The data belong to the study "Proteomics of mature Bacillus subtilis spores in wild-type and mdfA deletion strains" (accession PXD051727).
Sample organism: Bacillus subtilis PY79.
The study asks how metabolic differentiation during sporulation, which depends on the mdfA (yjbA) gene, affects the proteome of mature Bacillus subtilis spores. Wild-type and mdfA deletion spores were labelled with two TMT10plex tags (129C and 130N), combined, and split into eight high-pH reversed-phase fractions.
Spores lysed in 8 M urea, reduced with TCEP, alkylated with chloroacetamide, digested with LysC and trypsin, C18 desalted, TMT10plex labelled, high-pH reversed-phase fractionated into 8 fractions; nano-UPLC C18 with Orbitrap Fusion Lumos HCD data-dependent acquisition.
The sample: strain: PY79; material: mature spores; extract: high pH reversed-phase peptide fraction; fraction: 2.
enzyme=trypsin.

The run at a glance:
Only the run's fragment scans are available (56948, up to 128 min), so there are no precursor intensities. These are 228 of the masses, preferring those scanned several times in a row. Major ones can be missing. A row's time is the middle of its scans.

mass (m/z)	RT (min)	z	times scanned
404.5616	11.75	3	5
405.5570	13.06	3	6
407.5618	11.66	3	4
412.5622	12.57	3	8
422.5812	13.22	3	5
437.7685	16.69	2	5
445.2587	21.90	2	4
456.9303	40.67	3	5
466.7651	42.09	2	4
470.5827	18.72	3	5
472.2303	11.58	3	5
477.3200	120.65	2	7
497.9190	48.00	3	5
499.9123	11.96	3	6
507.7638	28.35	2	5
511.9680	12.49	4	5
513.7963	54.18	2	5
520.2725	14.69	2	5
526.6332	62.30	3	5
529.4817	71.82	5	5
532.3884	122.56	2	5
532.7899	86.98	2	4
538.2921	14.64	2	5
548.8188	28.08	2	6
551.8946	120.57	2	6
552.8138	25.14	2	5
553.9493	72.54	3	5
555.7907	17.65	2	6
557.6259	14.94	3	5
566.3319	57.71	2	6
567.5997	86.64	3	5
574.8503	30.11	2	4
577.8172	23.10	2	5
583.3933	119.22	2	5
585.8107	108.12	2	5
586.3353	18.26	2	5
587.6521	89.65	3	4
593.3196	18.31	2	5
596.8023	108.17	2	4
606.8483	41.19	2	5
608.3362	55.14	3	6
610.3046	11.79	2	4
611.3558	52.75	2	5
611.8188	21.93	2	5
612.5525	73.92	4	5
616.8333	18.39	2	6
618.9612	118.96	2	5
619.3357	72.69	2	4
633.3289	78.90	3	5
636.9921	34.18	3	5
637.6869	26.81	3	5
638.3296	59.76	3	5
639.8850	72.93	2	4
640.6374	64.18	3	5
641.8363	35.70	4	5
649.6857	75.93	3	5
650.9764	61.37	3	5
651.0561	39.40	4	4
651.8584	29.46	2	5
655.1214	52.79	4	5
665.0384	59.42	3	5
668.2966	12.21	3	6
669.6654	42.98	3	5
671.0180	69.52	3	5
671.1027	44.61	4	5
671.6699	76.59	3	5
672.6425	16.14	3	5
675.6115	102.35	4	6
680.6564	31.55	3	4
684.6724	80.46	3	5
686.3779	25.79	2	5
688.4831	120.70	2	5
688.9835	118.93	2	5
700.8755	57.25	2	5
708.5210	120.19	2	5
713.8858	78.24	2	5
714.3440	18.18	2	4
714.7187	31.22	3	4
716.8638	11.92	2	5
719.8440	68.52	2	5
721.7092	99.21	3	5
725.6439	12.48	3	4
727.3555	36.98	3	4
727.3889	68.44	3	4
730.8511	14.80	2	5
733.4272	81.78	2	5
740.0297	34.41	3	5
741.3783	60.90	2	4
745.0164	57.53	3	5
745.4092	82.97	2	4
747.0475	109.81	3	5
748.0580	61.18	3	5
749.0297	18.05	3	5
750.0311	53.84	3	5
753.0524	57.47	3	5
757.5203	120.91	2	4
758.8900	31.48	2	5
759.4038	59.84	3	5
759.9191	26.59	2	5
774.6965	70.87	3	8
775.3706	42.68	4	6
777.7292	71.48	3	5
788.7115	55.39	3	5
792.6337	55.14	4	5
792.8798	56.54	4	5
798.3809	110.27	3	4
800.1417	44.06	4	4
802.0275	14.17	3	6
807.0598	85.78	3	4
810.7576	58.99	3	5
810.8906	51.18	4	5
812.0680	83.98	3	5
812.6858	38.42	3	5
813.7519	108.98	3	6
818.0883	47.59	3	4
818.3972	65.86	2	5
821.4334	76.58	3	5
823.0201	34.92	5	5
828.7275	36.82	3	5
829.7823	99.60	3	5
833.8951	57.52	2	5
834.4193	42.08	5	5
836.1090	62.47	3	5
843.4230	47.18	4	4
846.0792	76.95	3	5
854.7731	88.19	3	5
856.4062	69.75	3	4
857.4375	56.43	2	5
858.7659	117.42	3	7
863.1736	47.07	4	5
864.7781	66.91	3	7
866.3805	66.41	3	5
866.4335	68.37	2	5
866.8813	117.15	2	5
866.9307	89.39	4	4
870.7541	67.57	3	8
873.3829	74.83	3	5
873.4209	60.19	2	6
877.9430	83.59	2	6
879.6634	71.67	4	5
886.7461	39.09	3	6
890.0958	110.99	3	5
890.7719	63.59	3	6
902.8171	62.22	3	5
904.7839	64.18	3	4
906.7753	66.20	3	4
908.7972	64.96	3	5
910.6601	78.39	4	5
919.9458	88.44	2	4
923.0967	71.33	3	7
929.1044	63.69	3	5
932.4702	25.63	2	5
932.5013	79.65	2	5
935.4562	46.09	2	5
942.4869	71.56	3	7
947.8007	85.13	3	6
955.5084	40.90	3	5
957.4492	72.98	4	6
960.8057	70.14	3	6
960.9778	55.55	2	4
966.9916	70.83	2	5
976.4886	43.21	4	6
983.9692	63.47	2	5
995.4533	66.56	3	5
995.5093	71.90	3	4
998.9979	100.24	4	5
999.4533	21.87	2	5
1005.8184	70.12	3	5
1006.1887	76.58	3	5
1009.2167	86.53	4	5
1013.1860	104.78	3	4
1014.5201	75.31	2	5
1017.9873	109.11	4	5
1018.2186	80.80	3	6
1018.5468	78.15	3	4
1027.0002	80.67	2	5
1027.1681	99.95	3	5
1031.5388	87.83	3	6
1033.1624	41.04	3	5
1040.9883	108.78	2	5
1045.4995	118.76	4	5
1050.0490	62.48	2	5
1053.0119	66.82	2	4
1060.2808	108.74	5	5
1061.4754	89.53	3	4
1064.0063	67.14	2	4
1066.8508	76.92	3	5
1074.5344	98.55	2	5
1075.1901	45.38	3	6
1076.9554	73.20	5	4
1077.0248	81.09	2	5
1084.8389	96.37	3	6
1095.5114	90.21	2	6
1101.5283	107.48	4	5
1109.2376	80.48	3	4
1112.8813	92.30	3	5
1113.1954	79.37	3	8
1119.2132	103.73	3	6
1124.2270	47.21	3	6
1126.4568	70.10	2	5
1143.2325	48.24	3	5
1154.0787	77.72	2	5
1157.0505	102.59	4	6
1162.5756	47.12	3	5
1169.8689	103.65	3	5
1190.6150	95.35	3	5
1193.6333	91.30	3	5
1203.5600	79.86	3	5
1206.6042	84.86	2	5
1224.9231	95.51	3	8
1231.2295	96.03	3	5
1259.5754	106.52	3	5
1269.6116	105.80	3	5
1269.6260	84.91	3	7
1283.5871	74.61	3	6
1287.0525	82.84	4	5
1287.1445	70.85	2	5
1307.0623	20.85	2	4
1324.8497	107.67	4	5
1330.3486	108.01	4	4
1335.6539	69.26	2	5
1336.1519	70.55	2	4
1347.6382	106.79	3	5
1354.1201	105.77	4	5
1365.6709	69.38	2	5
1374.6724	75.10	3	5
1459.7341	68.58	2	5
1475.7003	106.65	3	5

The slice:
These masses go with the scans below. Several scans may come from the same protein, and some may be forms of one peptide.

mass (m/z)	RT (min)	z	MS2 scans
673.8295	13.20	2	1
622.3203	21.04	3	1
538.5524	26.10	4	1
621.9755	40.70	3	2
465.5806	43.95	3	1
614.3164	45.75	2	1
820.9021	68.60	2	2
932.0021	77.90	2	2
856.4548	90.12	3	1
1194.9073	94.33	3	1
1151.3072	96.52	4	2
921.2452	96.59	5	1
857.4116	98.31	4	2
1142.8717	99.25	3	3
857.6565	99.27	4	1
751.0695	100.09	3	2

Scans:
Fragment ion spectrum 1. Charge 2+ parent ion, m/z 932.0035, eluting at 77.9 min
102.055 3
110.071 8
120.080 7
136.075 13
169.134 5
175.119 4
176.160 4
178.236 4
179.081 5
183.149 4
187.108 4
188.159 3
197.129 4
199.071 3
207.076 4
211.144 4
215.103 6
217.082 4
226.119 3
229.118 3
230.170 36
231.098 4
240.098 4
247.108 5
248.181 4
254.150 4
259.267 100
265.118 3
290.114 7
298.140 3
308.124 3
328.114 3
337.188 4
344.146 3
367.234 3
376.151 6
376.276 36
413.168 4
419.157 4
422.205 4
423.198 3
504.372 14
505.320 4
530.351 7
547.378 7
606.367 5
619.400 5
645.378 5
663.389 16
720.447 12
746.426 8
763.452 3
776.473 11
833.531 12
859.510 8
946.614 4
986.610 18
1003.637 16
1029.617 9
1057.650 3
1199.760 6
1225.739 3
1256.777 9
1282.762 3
Explained peaks: nothing assigned
Assignment: unassigned

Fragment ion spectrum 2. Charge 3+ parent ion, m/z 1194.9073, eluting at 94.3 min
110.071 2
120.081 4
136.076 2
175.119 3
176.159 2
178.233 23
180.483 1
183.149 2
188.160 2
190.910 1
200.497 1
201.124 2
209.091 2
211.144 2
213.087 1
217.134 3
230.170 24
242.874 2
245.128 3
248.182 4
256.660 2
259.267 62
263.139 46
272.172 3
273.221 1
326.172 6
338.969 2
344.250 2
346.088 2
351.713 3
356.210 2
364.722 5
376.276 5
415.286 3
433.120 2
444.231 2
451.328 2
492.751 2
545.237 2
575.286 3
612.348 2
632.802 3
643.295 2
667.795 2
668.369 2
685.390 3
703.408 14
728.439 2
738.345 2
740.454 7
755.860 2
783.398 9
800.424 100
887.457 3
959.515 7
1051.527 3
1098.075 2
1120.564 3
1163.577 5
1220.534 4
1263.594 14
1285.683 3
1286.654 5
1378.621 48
Explained peaks: 120.081 [imm F], 183.149 [int. PI-CO], 201.124 [int. IS], 211.144 [int. PI], 213.087 [int. DP], 230.170 [whole tag], 245.128 [y2-H2O], 263.139 [y2], 326.172 [int. PID], 346.088 [int. DDD], 415.286 [int. GK[+229.1629]], 433.120 [int. SDDD], 444.231 [b6 2+], 545.237 [int. PFAND], 668.369 [b4-NH3], 685.390 [b4], 738.345 [b11 2+], 783.398 [b5-NH3], 800.424 [b5], 887.457 [b6], 1263.594 [b9], 1378.621 [b10]
Assignment: [+229.1629]-RNQGN[+0.9840]SFNDDPFANDGK[+229.1629]PIDISDDDLPF [85%]

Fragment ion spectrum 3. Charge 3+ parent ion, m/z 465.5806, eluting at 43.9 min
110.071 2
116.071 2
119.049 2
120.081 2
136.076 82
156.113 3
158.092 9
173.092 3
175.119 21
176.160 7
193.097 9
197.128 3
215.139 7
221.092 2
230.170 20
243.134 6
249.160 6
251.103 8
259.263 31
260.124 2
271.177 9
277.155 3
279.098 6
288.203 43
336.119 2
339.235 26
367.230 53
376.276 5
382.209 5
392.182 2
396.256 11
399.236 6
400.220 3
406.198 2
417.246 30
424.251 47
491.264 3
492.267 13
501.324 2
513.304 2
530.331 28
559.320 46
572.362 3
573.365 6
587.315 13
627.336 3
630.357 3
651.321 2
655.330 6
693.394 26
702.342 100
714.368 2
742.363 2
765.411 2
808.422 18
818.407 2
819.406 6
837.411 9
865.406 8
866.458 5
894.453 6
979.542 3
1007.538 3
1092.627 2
Explained peaks: 110.071 [imm H], 136.076 [imm Y], 158.092 [y1-NH3], 175.119 [y1], 193.097 [int. GY-CO], 215.139 [int. IE-CO], 221.092 [int. GY], 230.170 [whole tag], 243.134 [int. IE], 249.160 [int. YI-CO], 251.103 [int. YD-CO], 271.177 [y2-NH3], 277.155 [int. YI], 279.098 [int. YD], 288.203 [y2], 336.119 [int. GYD], 339.235 [a1], 367.230 [b1], 392.182 [int. DYI], 396.256 [a2], 399.236 [y3-H2O], 400.220 [y3-NH3], 406.198 [int. YIE], 417.246 [y3], 424.251 [b2], 513.304 [y4-NH3], 530.331 [y4], 559.320 [a3], 587.315 [b3], 693.394 [y5], 702.342 [b4], 808.422 [y6], 837.411 [a5], 865.406 [b5]
Assignment: [+229.1629]-HGYDYIEIR [99%]

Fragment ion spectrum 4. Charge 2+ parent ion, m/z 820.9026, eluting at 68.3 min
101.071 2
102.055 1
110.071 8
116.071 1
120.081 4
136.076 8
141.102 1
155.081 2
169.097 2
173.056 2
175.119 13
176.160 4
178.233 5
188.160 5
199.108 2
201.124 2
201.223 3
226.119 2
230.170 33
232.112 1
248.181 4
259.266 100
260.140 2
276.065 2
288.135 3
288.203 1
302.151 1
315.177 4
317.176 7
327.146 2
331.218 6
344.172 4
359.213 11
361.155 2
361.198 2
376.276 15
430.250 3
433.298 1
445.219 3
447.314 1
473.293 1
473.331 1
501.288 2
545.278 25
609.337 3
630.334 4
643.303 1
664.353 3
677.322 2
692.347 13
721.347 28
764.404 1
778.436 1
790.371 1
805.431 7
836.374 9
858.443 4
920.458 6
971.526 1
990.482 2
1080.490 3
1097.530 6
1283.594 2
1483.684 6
Explained peaks: 102.055 [imm E], 120.081 [imm F], 175.119 [y1], 230.170 [whole tag], 331.218 [a1], 344.172 [y2-NH3], 359.213 [b1], 361.155 [int. C[+57.0215]VT], 361.198 [y2], 430.250 [b2], 445.219 [y3-NH3], 545.278 [b3], 664.353 [a4], 692.347 [b4], 721.347 [y5], 805.431 [b5], 836.374 [y6], 920.458 [b6], 1080.490 [b7]
Assignment: [+229.1629]-EADFIN[+0.9840]C[+57.0215]VTWR [99%]

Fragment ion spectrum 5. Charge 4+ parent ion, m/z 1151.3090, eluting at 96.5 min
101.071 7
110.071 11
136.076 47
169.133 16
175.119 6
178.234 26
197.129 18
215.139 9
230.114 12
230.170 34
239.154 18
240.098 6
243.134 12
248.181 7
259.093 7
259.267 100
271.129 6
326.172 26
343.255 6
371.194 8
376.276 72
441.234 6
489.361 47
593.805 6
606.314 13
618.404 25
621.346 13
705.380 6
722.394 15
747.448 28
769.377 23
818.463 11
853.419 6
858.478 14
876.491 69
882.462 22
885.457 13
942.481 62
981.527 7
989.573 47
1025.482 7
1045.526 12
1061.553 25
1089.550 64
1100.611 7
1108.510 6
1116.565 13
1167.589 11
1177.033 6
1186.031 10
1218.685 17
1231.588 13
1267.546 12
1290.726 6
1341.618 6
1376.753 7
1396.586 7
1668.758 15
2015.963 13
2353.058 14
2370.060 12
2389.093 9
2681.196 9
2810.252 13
Explained peaks: 101.071 [imm Q], 110.071 [imm H], 136.076 [imm Y], 230.170 [whole tag], 371.194 [int. EQL], 376.276 [y1], 489.361 [y2], 606.314 [b3], 618.404 [y3], 705.380 [b4-CH4SO], 747.448 [y4], 769.377 [b4], 818.463 [b5-CH4SO], 858.478 [y5-H2O], 876.491 [y5], 882.462 [b5], 981.527 [b6-CH4SO], 989.573 [y6], 1045.526 [b6], 1100.611 [y7-NH3], 1116.565 [b7], 1218.685 [y8], 1376.753 [y10]
Assignment: [+229.1629]-TM[+15.9949]QYLYANGDQHVFM[+15.9949]DTSSYEQLELSATQIEEELK[+229.1629] [90%]

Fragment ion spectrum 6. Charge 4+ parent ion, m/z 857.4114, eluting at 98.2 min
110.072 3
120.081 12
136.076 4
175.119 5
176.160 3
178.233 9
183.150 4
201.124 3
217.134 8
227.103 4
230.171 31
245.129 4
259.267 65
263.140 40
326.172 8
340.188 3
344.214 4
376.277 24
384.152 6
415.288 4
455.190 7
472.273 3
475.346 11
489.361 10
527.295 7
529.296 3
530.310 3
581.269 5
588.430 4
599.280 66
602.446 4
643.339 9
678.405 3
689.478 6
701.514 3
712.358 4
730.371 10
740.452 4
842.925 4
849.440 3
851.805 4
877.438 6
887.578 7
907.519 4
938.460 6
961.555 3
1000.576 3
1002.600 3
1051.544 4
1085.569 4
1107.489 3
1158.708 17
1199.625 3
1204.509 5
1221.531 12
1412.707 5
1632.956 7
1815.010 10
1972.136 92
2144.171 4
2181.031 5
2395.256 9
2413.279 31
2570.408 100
Explained peaks: 120.081 [imm F], 230.171 [whole tag], 245.129 [y2-H2O], 263.140 [y2], 344.214 [b1], 472.273 [b2], 529.296 [b3], 643.339 [b4], 712.358 [b5-H2O], 730.371 [b5], 849.440 [a6], 877.438 [b6], 1204.509 [b9-NH3], 1221.531 [b9]
Assignment: [+229.1629]-NQGNSFNDDPFANDGK[+229.1629]PIDISDDDLPF via the M+1 peak [70%] or [+229.1629]-NQGNSFNDDPFAN[+0.9840]DGK[+229.1629]PIDISDDDLPF [10%] or [+229.1629]-NQGNSFN[+0.9840]DDPFANDGK[+229.1629]PIDISDDDLPF [10%]
The 1 Da shift has two readings: isotope or deamidation.

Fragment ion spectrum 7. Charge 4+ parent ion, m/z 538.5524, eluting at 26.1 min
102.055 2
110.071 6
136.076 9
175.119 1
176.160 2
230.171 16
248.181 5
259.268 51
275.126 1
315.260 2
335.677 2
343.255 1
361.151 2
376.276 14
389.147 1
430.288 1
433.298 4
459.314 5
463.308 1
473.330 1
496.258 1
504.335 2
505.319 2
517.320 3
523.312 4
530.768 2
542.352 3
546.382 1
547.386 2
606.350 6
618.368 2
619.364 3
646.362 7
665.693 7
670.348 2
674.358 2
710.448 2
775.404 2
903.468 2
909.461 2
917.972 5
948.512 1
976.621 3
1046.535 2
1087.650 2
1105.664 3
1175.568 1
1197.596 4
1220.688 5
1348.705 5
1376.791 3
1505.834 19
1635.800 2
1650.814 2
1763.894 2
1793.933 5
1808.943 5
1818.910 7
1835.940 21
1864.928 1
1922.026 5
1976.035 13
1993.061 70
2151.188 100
Explained peaks: 102.055 [imm E], 230.171 [whole tag], 315.260 [a1], 343.255 [b1], 376.276 [y1], 430.288 [b2], 505.319 [y2], 517.320 [b3], 618.368 [a4], 619.364 [y3], 646.362 [b4], 775.404 [b5], 976.621 [y4], 1046.535 [b7], 1087.650 [y5-H2O], 1105.664 [y5], 1175.568 [b8], 1220.688 [y6], 1376.791 [y7], 1505.834 [y8], 1808.943 [y11], 2151.188 [precursor]
Assignment: [+229.1629]-LSSEERDEK[+229.1629]NEK[+229.1629] [99%]

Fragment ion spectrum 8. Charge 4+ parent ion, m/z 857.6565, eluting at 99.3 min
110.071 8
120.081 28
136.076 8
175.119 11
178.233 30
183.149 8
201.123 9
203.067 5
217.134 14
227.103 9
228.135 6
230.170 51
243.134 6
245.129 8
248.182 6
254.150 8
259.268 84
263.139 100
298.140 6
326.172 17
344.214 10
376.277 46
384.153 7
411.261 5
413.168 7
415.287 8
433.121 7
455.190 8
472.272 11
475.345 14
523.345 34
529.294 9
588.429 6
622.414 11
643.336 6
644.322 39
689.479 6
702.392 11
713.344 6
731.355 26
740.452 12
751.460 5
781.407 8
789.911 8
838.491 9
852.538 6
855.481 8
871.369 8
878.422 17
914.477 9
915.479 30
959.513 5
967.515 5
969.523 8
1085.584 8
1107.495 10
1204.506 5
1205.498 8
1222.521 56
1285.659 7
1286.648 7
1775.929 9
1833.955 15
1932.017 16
Explained peaks: 120.081 [imm F], 230.170 [whole tag], 245.129 [y2-H2O], 263.139 [y2], 326.172 [int. PID], 344.214 [b1], 433.121 [int. SDDD], 472.272 [b2], 529.294 [b3], 644.322 [b4], 713.344 [b5-H2O], 731.355 [b5], 878.422 [b6], 1107.495 [b8], 1204.506 [b9-H2O], 1205.498 [b9-NH3], 1222.521 [b9]
Assignment: [+229.1629]-NQGN[+0.9840]SFNDDPFANDGK[+229.1629]PIDISDDDLPF via the M+1 peak [85%]

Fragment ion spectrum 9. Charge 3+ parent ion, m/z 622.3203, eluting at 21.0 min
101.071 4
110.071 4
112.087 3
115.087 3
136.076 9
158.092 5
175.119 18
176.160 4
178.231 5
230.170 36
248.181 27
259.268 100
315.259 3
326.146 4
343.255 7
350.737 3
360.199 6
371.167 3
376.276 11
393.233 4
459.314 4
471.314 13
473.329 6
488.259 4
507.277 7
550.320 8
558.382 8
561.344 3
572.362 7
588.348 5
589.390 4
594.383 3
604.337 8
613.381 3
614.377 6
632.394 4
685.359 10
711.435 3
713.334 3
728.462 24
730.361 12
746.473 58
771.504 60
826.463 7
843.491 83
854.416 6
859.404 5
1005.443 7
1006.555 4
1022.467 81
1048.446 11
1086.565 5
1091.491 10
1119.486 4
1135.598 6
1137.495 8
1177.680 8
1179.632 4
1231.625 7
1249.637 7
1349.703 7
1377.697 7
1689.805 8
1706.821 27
Explained peaks: 101.071 [imm Q], 112.087 [imm R-NH3], 136.076 [imm Y], 158.092 [y1-NH3], 175.119 [y1], 230.170 [whole tag], 315.259 [a1], 343.255 [b1], 360.199 [y3], 371.167 [int. NQQ], 471.314 [b2], 488.259 [y4], 572.362 [b3], 711.435 [b4-NH3], 713.334 [y6-NH3], 728.462 [b4], 730.361 [y6], 826.463 [b5-NH3], 843.491 [b5], 859.404 [y7], 1005.443 [y8-NH3], 1006.555 [b6], 1022.467 [y8], 1119.486 [y9-H2O], 1135.598 [b7], 1137.495 [y9], 1231.625 [b8-H2O], 1249.637 [b8], 1349.703 [a9], 1377.697 [b9]
Assignment: [+229.1629]-LQTRN[+0.9840]YENQQGQR [99%]

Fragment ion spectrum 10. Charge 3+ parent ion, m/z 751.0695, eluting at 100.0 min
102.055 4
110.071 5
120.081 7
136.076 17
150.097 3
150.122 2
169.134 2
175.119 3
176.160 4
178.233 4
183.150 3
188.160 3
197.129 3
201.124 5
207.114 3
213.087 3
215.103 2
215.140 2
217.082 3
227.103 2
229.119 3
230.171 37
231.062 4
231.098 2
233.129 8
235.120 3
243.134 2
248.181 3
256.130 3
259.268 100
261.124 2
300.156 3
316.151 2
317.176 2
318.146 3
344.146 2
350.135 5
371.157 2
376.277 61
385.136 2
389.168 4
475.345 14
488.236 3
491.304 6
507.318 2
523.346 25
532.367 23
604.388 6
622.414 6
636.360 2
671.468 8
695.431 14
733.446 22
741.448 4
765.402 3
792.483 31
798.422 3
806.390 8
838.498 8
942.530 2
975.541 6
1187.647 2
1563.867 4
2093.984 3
Explained peaks: 102.055 [imm E], 136.076 [imm Y], 230.171 [whole tag], 256.130 [b3-H2O], 300.156 [int. DIA], 316.151 [int. LSD], 318.146 [int. PYG], 371.157 [b4-H2O], 376.277 [y1], 389.168 [b4], 475.345 [y2], 488.236 [b5], 532.367 [y3], 695.431 [y4], 792.483 [y5], 975.541 [y7-NH3]
Assignment: SSVDVLTELSDIAEPYGVK[+229.1629] [90%]

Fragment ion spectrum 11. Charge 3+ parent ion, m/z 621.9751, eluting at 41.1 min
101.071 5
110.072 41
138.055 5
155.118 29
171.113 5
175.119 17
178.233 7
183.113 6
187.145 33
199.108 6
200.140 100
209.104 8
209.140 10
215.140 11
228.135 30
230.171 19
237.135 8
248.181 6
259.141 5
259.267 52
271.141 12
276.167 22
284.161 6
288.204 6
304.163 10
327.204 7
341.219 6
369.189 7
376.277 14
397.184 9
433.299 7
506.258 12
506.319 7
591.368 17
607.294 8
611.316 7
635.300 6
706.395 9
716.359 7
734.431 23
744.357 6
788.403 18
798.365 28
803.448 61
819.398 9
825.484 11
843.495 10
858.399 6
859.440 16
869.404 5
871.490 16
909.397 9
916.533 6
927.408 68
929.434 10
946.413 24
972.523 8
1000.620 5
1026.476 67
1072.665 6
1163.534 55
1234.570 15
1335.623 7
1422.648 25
Explained peaks: 110.072 [imm H], 175.119 [y1], 230.171 [whole tag], 304.163 [y2], 506.319 [b2], 734.431 [b4], 843.495 [a5], 858.399 [y8-CH4SO], 871.490 [b5], 929.434 [y9-CH4SO]
Assignment: [+229.1629]-IYLDHAATSPM[+15.9949]DER [90%]

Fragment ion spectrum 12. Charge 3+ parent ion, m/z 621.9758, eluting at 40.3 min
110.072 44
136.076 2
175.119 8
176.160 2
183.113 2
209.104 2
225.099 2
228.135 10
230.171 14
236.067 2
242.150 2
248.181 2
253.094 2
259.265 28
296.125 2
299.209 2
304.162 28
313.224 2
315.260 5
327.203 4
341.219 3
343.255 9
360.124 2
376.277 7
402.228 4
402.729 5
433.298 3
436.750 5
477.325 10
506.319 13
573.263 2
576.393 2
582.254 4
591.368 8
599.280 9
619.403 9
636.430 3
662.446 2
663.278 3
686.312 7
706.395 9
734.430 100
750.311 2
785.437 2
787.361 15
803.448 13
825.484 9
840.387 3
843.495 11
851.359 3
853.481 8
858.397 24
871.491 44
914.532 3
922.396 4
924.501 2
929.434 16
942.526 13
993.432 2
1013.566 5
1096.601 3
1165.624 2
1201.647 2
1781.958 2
Same precursor as scan 11. Recurring here: scan 11's b2, b4, b5, y1 and y2.
Explained peaks: 110.072 [imm H], 136.076 [imm Y], 175.119 [y1], 209.104 [int. HA], 225.099 [int. DH-CO], 230.171 [whole tag], 253.094 [int. DH], 304.162 [y2], 315.260 [a1], 343.255 [b1], 360.124 [int. PM[+15.9949]D], 506.319 [b2], 599.280 [y5-CH4SO], 619.403 [b3], 663.278 [y5], 686.312 [y6-CH4SO], 734.430 [b4], 750.311 [y6], 787.361 [y7-CH4SO], 843.495 [a5], 851.359 [y7], 853.481 [b5-H2O], 858.397 [y8-CH4SO], 871.491 [b5], 914.532 [a6], 922.396 [y8], 929.434 [y9-CH4SO], 942.526 [b6], 993.432 [y9], 1013.566 [b7], 1096.601 [b8-H2O], 1201.647 [b9]
Assignment: [+229.1629]-IYLDHAATSPM[+15.9949]DER [99%]

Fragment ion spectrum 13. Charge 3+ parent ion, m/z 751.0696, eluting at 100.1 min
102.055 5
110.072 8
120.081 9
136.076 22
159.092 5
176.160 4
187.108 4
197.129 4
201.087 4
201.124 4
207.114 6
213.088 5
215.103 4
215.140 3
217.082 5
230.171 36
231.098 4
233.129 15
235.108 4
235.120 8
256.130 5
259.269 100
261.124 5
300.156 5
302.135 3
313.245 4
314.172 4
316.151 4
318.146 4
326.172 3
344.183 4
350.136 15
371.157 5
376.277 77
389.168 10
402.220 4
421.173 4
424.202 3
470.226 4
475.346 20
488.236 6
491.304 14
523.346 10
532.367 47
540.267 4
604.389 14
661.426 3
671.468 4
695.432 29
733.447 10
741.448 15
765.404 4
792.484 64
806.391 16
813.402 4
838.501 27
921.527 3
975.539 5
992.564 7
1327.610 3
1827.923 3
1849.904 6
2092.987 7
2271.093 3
The same precursor as scan 10 and at about the same time. The peaks in common include that scan's b4, b5, y1, y2, y3, y4 and y5.
Explained peaks: 102.055 [imm E], 136.076 [imm Y], 187.108 [int. SV], 197.129 [int. LT-H2O], 201.087 [int. AE], 201.124 [int. LS], 213.088 [int. TE-H2O], 215.103 [int. VD], 215.140 [int. LT], 230.171 [whole tag], 231.098 [int. TE], 233.129 [int. PY-CO], 256.130 [b3-H2O], 261.124 [int. PY], 300.156 [int. DIA], 302.135 [int. SVD], 314.172 [int. VDV], 316.151 [int. LSD], 318.146 [int. PYG], 326.172 [int. LTE-H2O], 344.183 [int. LTE], 371.157 [b4-H2O], 376.277 [y1], 389.168 [b4], 470.226 [b5-H2O], 475.346 [y2], 488.236 [b5], 532.367 [y3], 695.432 [y4], 792.484 [y5], 813.402 [b8-H2O], 921.527 [y6], 975.539 [y7-NH3], 992.564 [y7]
Assignment: SSVDVLTELSDIAEPYGVK[+229.1629] [98%]

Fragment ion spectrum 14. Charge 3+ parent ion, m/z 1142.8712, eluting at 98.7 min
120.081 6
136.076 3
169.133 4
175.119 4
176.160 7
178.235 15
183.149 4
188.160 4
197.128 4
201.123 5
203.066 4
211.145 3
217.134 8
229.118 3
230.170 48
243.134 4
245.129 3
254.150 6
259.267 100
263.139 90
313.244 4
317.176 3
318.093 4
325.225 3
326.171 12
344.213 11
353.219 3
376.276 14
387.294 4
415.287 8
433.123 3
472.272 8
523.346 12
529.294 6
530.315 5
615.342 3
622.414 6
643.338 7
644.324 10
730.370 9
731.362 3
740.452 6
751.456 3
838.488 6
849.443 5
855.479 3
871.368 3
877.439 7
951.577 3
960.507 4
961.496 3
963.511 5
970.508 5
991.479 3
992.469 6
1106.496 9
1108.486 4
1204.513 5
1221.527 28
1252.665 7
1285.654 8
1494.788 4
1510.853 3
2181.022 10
Explained peaks: 120.081 [imm F], 230.170 [whole tag], 245.129 [y2-H2O], 263.139 [y2], 318.093 [int. SDD], 326.171 [int. PID], 344.213 [b1], 433.123 [int. SDDD], 472.272 [b2], 529.294 [b3], 530.315 [int. DGK[+229.1629]], 615.342 [a4], 643.338 [b4], 730.370 [b5], 849.443 [a6], 877.439 [b6], 991.479 [b7], 1106.496 [b8], 1204.513 [b9-NH3], 1221.527 [b9], 2181.022 [b16]
Assignment: [+229.1629]-NQGNSFNDDPFAN[+0.9840]DGK[+229.1629]PIDISDDDLPF [85%]

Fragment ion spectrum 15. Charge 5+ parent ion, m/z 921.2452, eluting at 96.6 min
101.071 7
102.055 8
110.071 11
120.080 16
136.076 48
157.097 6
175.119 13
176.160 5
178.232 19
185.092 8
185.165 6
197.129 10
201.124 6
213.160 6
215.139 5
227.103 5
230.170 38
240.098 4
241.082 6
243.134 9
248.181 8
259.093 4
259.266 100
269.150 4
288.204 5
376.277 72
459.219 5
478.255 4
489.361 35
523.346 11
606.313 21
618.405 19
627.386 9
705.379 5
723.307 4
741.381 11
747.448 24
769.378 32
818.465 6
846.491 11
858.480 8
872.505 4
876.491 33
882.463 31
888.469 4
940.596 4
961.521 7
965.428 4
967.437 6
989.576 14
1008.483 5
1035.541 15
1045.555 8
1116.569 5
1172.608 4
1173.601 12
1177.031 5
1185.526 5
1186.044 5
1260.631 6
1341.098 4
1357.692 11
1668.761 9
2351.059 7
Same neutral mass as scan 5, at another charge and at about the same time. The peaks in common include scan 5's b5, b7, y1, y2, y3, y4, y5 and y6.
Explained peaks: 101.071 [imm Q], 102.055 [imm E], 110.071 [imm H], 120.080 [imm F], 136.076 [imm Y], 201.124 [int. LS], 215.139 [int. LE-CO], 230.170 [whole tag], 241.082 [int. EE-H2O], 243.134 [int. LE], 259.093 [int. EE], 376.277 [y1], 478.255 [b2], 489.361 [y2], 606.313 [b3], 618.405 [y3], 705.379 [b4-CH4SO], 741.381 [a4], 747.448 [y4], 769.378 [b4], 818.465 [b5-CH4SO], 858.480 [y5-H2O], 876.491 [y5], 882.463 [b5], 989.576 [y6], 1116.569 [b7]
Assignment: [+229.1629]-TM[+15.9949]QYLYANGDQHVFM[+15.9949]DTSSYEQLELSATQIEEELK[+229.1629] [90%]

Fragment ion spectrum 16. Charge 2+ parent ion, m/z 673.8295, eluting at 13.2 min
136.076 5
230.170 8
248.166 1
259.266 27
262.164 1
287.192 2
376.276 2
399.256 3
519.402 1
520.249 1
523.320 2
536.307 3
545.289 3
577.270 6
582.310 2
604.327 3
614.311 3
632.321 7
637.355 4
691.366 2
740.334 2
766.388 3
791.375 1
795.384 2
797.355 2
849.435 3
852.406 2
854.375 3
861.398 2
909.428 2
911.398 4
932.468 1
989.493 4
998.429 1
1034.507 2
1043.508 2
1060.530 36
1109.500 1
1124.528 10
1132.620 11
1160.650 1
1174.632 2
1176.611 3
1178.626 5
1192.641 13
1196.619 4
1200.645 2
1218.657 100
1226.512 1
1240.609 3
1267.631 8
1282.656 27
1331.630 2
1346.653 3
Explained peaks: 230.170 [whole tag], 287.192 [b1], 376.276 [y1], 536.307 [y2], 637.355 [y3], 849.435 [y5-CH4SO], 1346.653 [precursor]
Assignment: [+229.1629]-GM[+15.9949]M[+15.9949]ETC[+57.0215]K[+229.1629] [90%]
Another precursor seems to contribute: [+229.1629]-GGSGGSYGGGGSGGGYGGGSGSR, 3+, precursor 674.30. Ions: 520.249 [y6], 545.289 [b5], 577.270 [y7], 632.321 [b6], 740.334 [y8], 795.384 [b7], 797.355 [y9], 852.406 [b8], 854.375 [y10], 909.428 [b9], 911.398 [y11], 998.429 [y12], 1226.512 [y16]

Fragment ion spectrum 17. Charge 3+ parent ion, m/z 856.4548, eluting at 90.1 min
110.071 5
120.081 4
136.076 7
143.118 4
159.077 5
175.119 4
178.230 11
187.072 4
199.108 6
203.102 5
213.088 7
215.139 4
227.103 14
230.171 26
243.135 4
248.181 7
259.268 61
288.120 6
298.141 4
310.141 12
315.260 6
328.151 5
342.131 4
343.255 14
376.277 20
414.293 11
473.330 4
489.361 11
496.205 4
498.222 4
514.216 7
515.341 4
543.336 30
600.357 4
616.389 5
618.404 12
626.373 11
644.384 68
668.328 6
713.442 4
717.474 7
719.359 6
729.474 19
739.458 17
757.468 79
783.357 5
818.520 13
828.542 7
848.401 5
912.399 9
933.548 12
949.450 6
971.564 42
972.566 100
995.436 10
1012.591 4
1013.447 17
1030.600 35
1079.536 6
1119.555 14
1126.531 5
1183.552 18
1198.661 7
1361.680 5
Explained peaks: 136.076 [imm Y], 230.171 [whole tag], 376.277 [y1], 489.361 [y2], 618.404 [y3], 668.328 [b3], 717.474 [y4], 719.359 [b4-CH4SO], 783.357 [b4], 818.520 [y5], 848.401 [b5-CH4SO], 912.399 [b5], 949.450 [b6-CH4SO], 995.436 [b6-H2O], 1012.591 [y7-NH3], 1013.447 [b6], 1119.555 [b8-CH4SO], 1126.531 [b7], 1183.552 [b8], 1361.680 [b10-CH4SO]
Assignment: [+229.1629]-M[+15.9949]YQDETLGIELPNTVELK[+229.1629] [90%]

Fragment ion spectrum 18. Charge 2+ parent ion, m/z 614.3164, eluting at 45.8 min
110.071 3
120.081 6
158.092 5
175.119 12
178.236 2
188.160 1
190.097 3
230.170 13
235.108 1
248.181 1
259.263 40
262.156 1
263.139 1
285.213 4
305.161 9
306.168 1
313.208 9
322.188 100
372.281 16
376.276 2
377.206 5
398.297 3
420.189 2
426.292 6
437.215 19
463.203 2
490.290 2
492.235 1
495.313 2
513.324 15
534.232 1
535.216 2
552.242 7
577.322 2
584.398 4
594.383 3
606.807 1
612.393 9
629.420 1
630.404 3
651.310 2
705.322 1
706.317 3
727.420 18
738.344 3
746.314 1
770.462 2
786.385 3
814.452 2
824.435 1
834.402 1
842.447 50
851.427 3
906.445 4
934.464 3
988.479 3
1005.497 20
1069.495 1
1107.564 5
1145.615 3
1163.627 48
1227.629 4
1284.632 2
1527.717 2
Explained peaks: 120.081 [imm F], 158.092 [y1-NH3], 175.119 [y1], 230.170 [whole tag], 305.161 [y2-NH3], 322.188 [y2], 377.206 [b1], 420.189 [y3-NH3], 426.292 [b2-CH4SO], 437.215 [y3], 490.290 [b2], 513.324 [b3-CH4SO], 534.232 [y4-H2O], 535.216 [y4-NH3], 552.242 [y4], 577.322 [b3], 612.393 [b4-CH4SO], 651.310 [y5], 727.420 [b5-CH4SO], 738.344 [y6], 834.402 [y7-NH3], 842.447 [b6-CH4SO], 851.427 [y7], 906.445 [b6], 1227.629 [precursor]
Assignment: [+229.1629]-M[+15.9949]ISVN[+0.9840]DFR [99%]

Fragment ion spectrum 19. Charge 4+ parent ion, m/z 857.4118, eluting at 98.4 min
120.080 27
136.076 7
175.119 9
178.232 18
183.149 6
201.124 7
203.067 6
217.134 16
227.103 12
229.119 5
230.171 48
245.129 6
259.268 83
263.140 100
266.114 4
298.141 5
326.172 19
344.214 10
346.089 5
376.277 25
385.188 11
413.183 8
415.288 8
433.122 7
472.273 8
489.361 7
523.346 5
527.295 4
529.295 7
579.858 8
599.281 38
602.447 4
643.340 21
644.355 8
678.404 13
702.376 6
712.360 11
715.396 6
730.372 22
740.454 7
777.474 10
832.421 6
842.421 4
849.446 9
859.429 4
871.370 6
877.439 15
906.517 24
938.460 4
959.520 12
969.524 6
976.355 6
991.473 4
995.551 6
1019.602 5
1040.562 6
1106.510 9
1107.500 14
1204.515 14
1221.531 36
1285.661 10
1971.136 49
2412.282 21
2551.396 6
Explained peaks: 120.080 [imm F], 230.171 [whole tag], 245.129 [y2-H2O], 263.140 [y2], 326.172 [int. PID], 344.214 [b1], 346.089 [int. DDD], 433.122 [int. SDDD], 472.273 [b2], 529.295 [b3], 643.340 [b4], 644.355 [int. NDGK[+229.1629]], 702.376 [a5], 712.360 [b5-H2O], 730.372 [b5], 849.446 [a6], 859.429 [b6-H2O], 877.439 [b6], 1106.510 [b8], 1204.515 [b9-NH3], 1221.531 [b9]
Assignment: [+229.1629]-NQGNSFNDDPFANDGK[+229.1629]PIDISDDDLPF via the M+1 peak [85%]

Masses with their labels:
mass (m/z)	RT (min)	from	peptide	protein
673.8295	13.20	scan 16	[+229.1629]-GM[+15.9949]M[+15.9949]ETC[+57.0215]K[+229.1629]	iolI
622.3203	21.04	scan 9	[+229.1629]-LQTRN[+0.9840]YENQQGQR	ssbA
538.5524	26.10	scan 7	[+229.1629]-LSSEERDEK[+229.1629]NEK[+229.1629]	iscS1
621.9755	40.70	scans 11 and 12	[+229.1629]-IYLDHAATSPM[+15.9949]DER	iscS1
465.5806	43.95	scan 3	[+229.1629]-HGYDYIEIR	iolI
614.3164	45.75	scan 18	[+229.1629]-M[+15.9949]ISVN[+0.9840]DFR	efp
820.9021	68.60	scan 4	[+229.1629]-EADFIN[+0.9840]C[+57.0215]VTWR	ssbA
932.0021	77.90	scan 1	unknown	-
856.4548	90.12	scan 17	[+229.1629]-M[+15.9949]YQDETLGIELPNTVELK[+229.1629]	efp
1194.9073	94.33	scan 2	[+229.1629]-RNQGN[+0.9840]SFNDDPFANDGK[+229.1629]PIDISDDDLPF	ssbA
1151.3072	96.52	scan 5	[+229.1629]-TM[+15.9949]QYLYANGDQHVFM[+15.9949]DTSSYEQLELSATQIEEELK[+229.1629]	efp
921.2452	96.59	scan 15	[+229.1629]-TM[+15.9949]QYLYANGDQHVFM[+15.9949]DTSSYEQLELSATQIEEELK[+229.1629]	efp
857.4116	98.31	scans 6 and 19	[+229.1629]-NQGNSFNDDPFANDGK[+229.1629]PIDISDDDLPF via the M+1 peak	ssbA
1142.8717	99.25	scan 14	[+229.1629]-NQGNSFNDDPFAN[+0.9840]DGK[+229.1629]PIDISDDDLPF	ssbA
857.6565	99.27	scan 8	[+229.1629]-NQGN[+0.9840]SFNDDPFANDGK[+229.1629]PIDISDDDLPF via the M+1 peak	ssbA
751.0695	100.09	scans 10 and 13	SSVDVLTELSDIAEPYGVK[+229.1629]	iolI

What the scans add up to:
- Scans 2, 4, 6, 8, 9, 14 and 19: 4 peptides of Single-stranded DNA-binding protein A (ssbA, P37455). These scans cover residues 45-55, 77-89 and 145-172 of its 172 residues.
- Scans 3, 10, 13 and 16: 3 peptides of Inosose isomerase (iolI, P42419). These scans cover residues 26-34, 88-94 and 120-138 of its 278 residues.
- Scans 5, 15, 17 and 18: 3 peptides of Elongation factor P (efp, P49778). These scans cover residues 1-8, 69-103 and 115-132 of its 185 residues.
- Scans 7, 11 and 12: 2 peptides of Putative cysteine desulfurase IscS 1 (iscS1, O34599). These scans cover residues 4-17 and 252-263 of its 379 residues.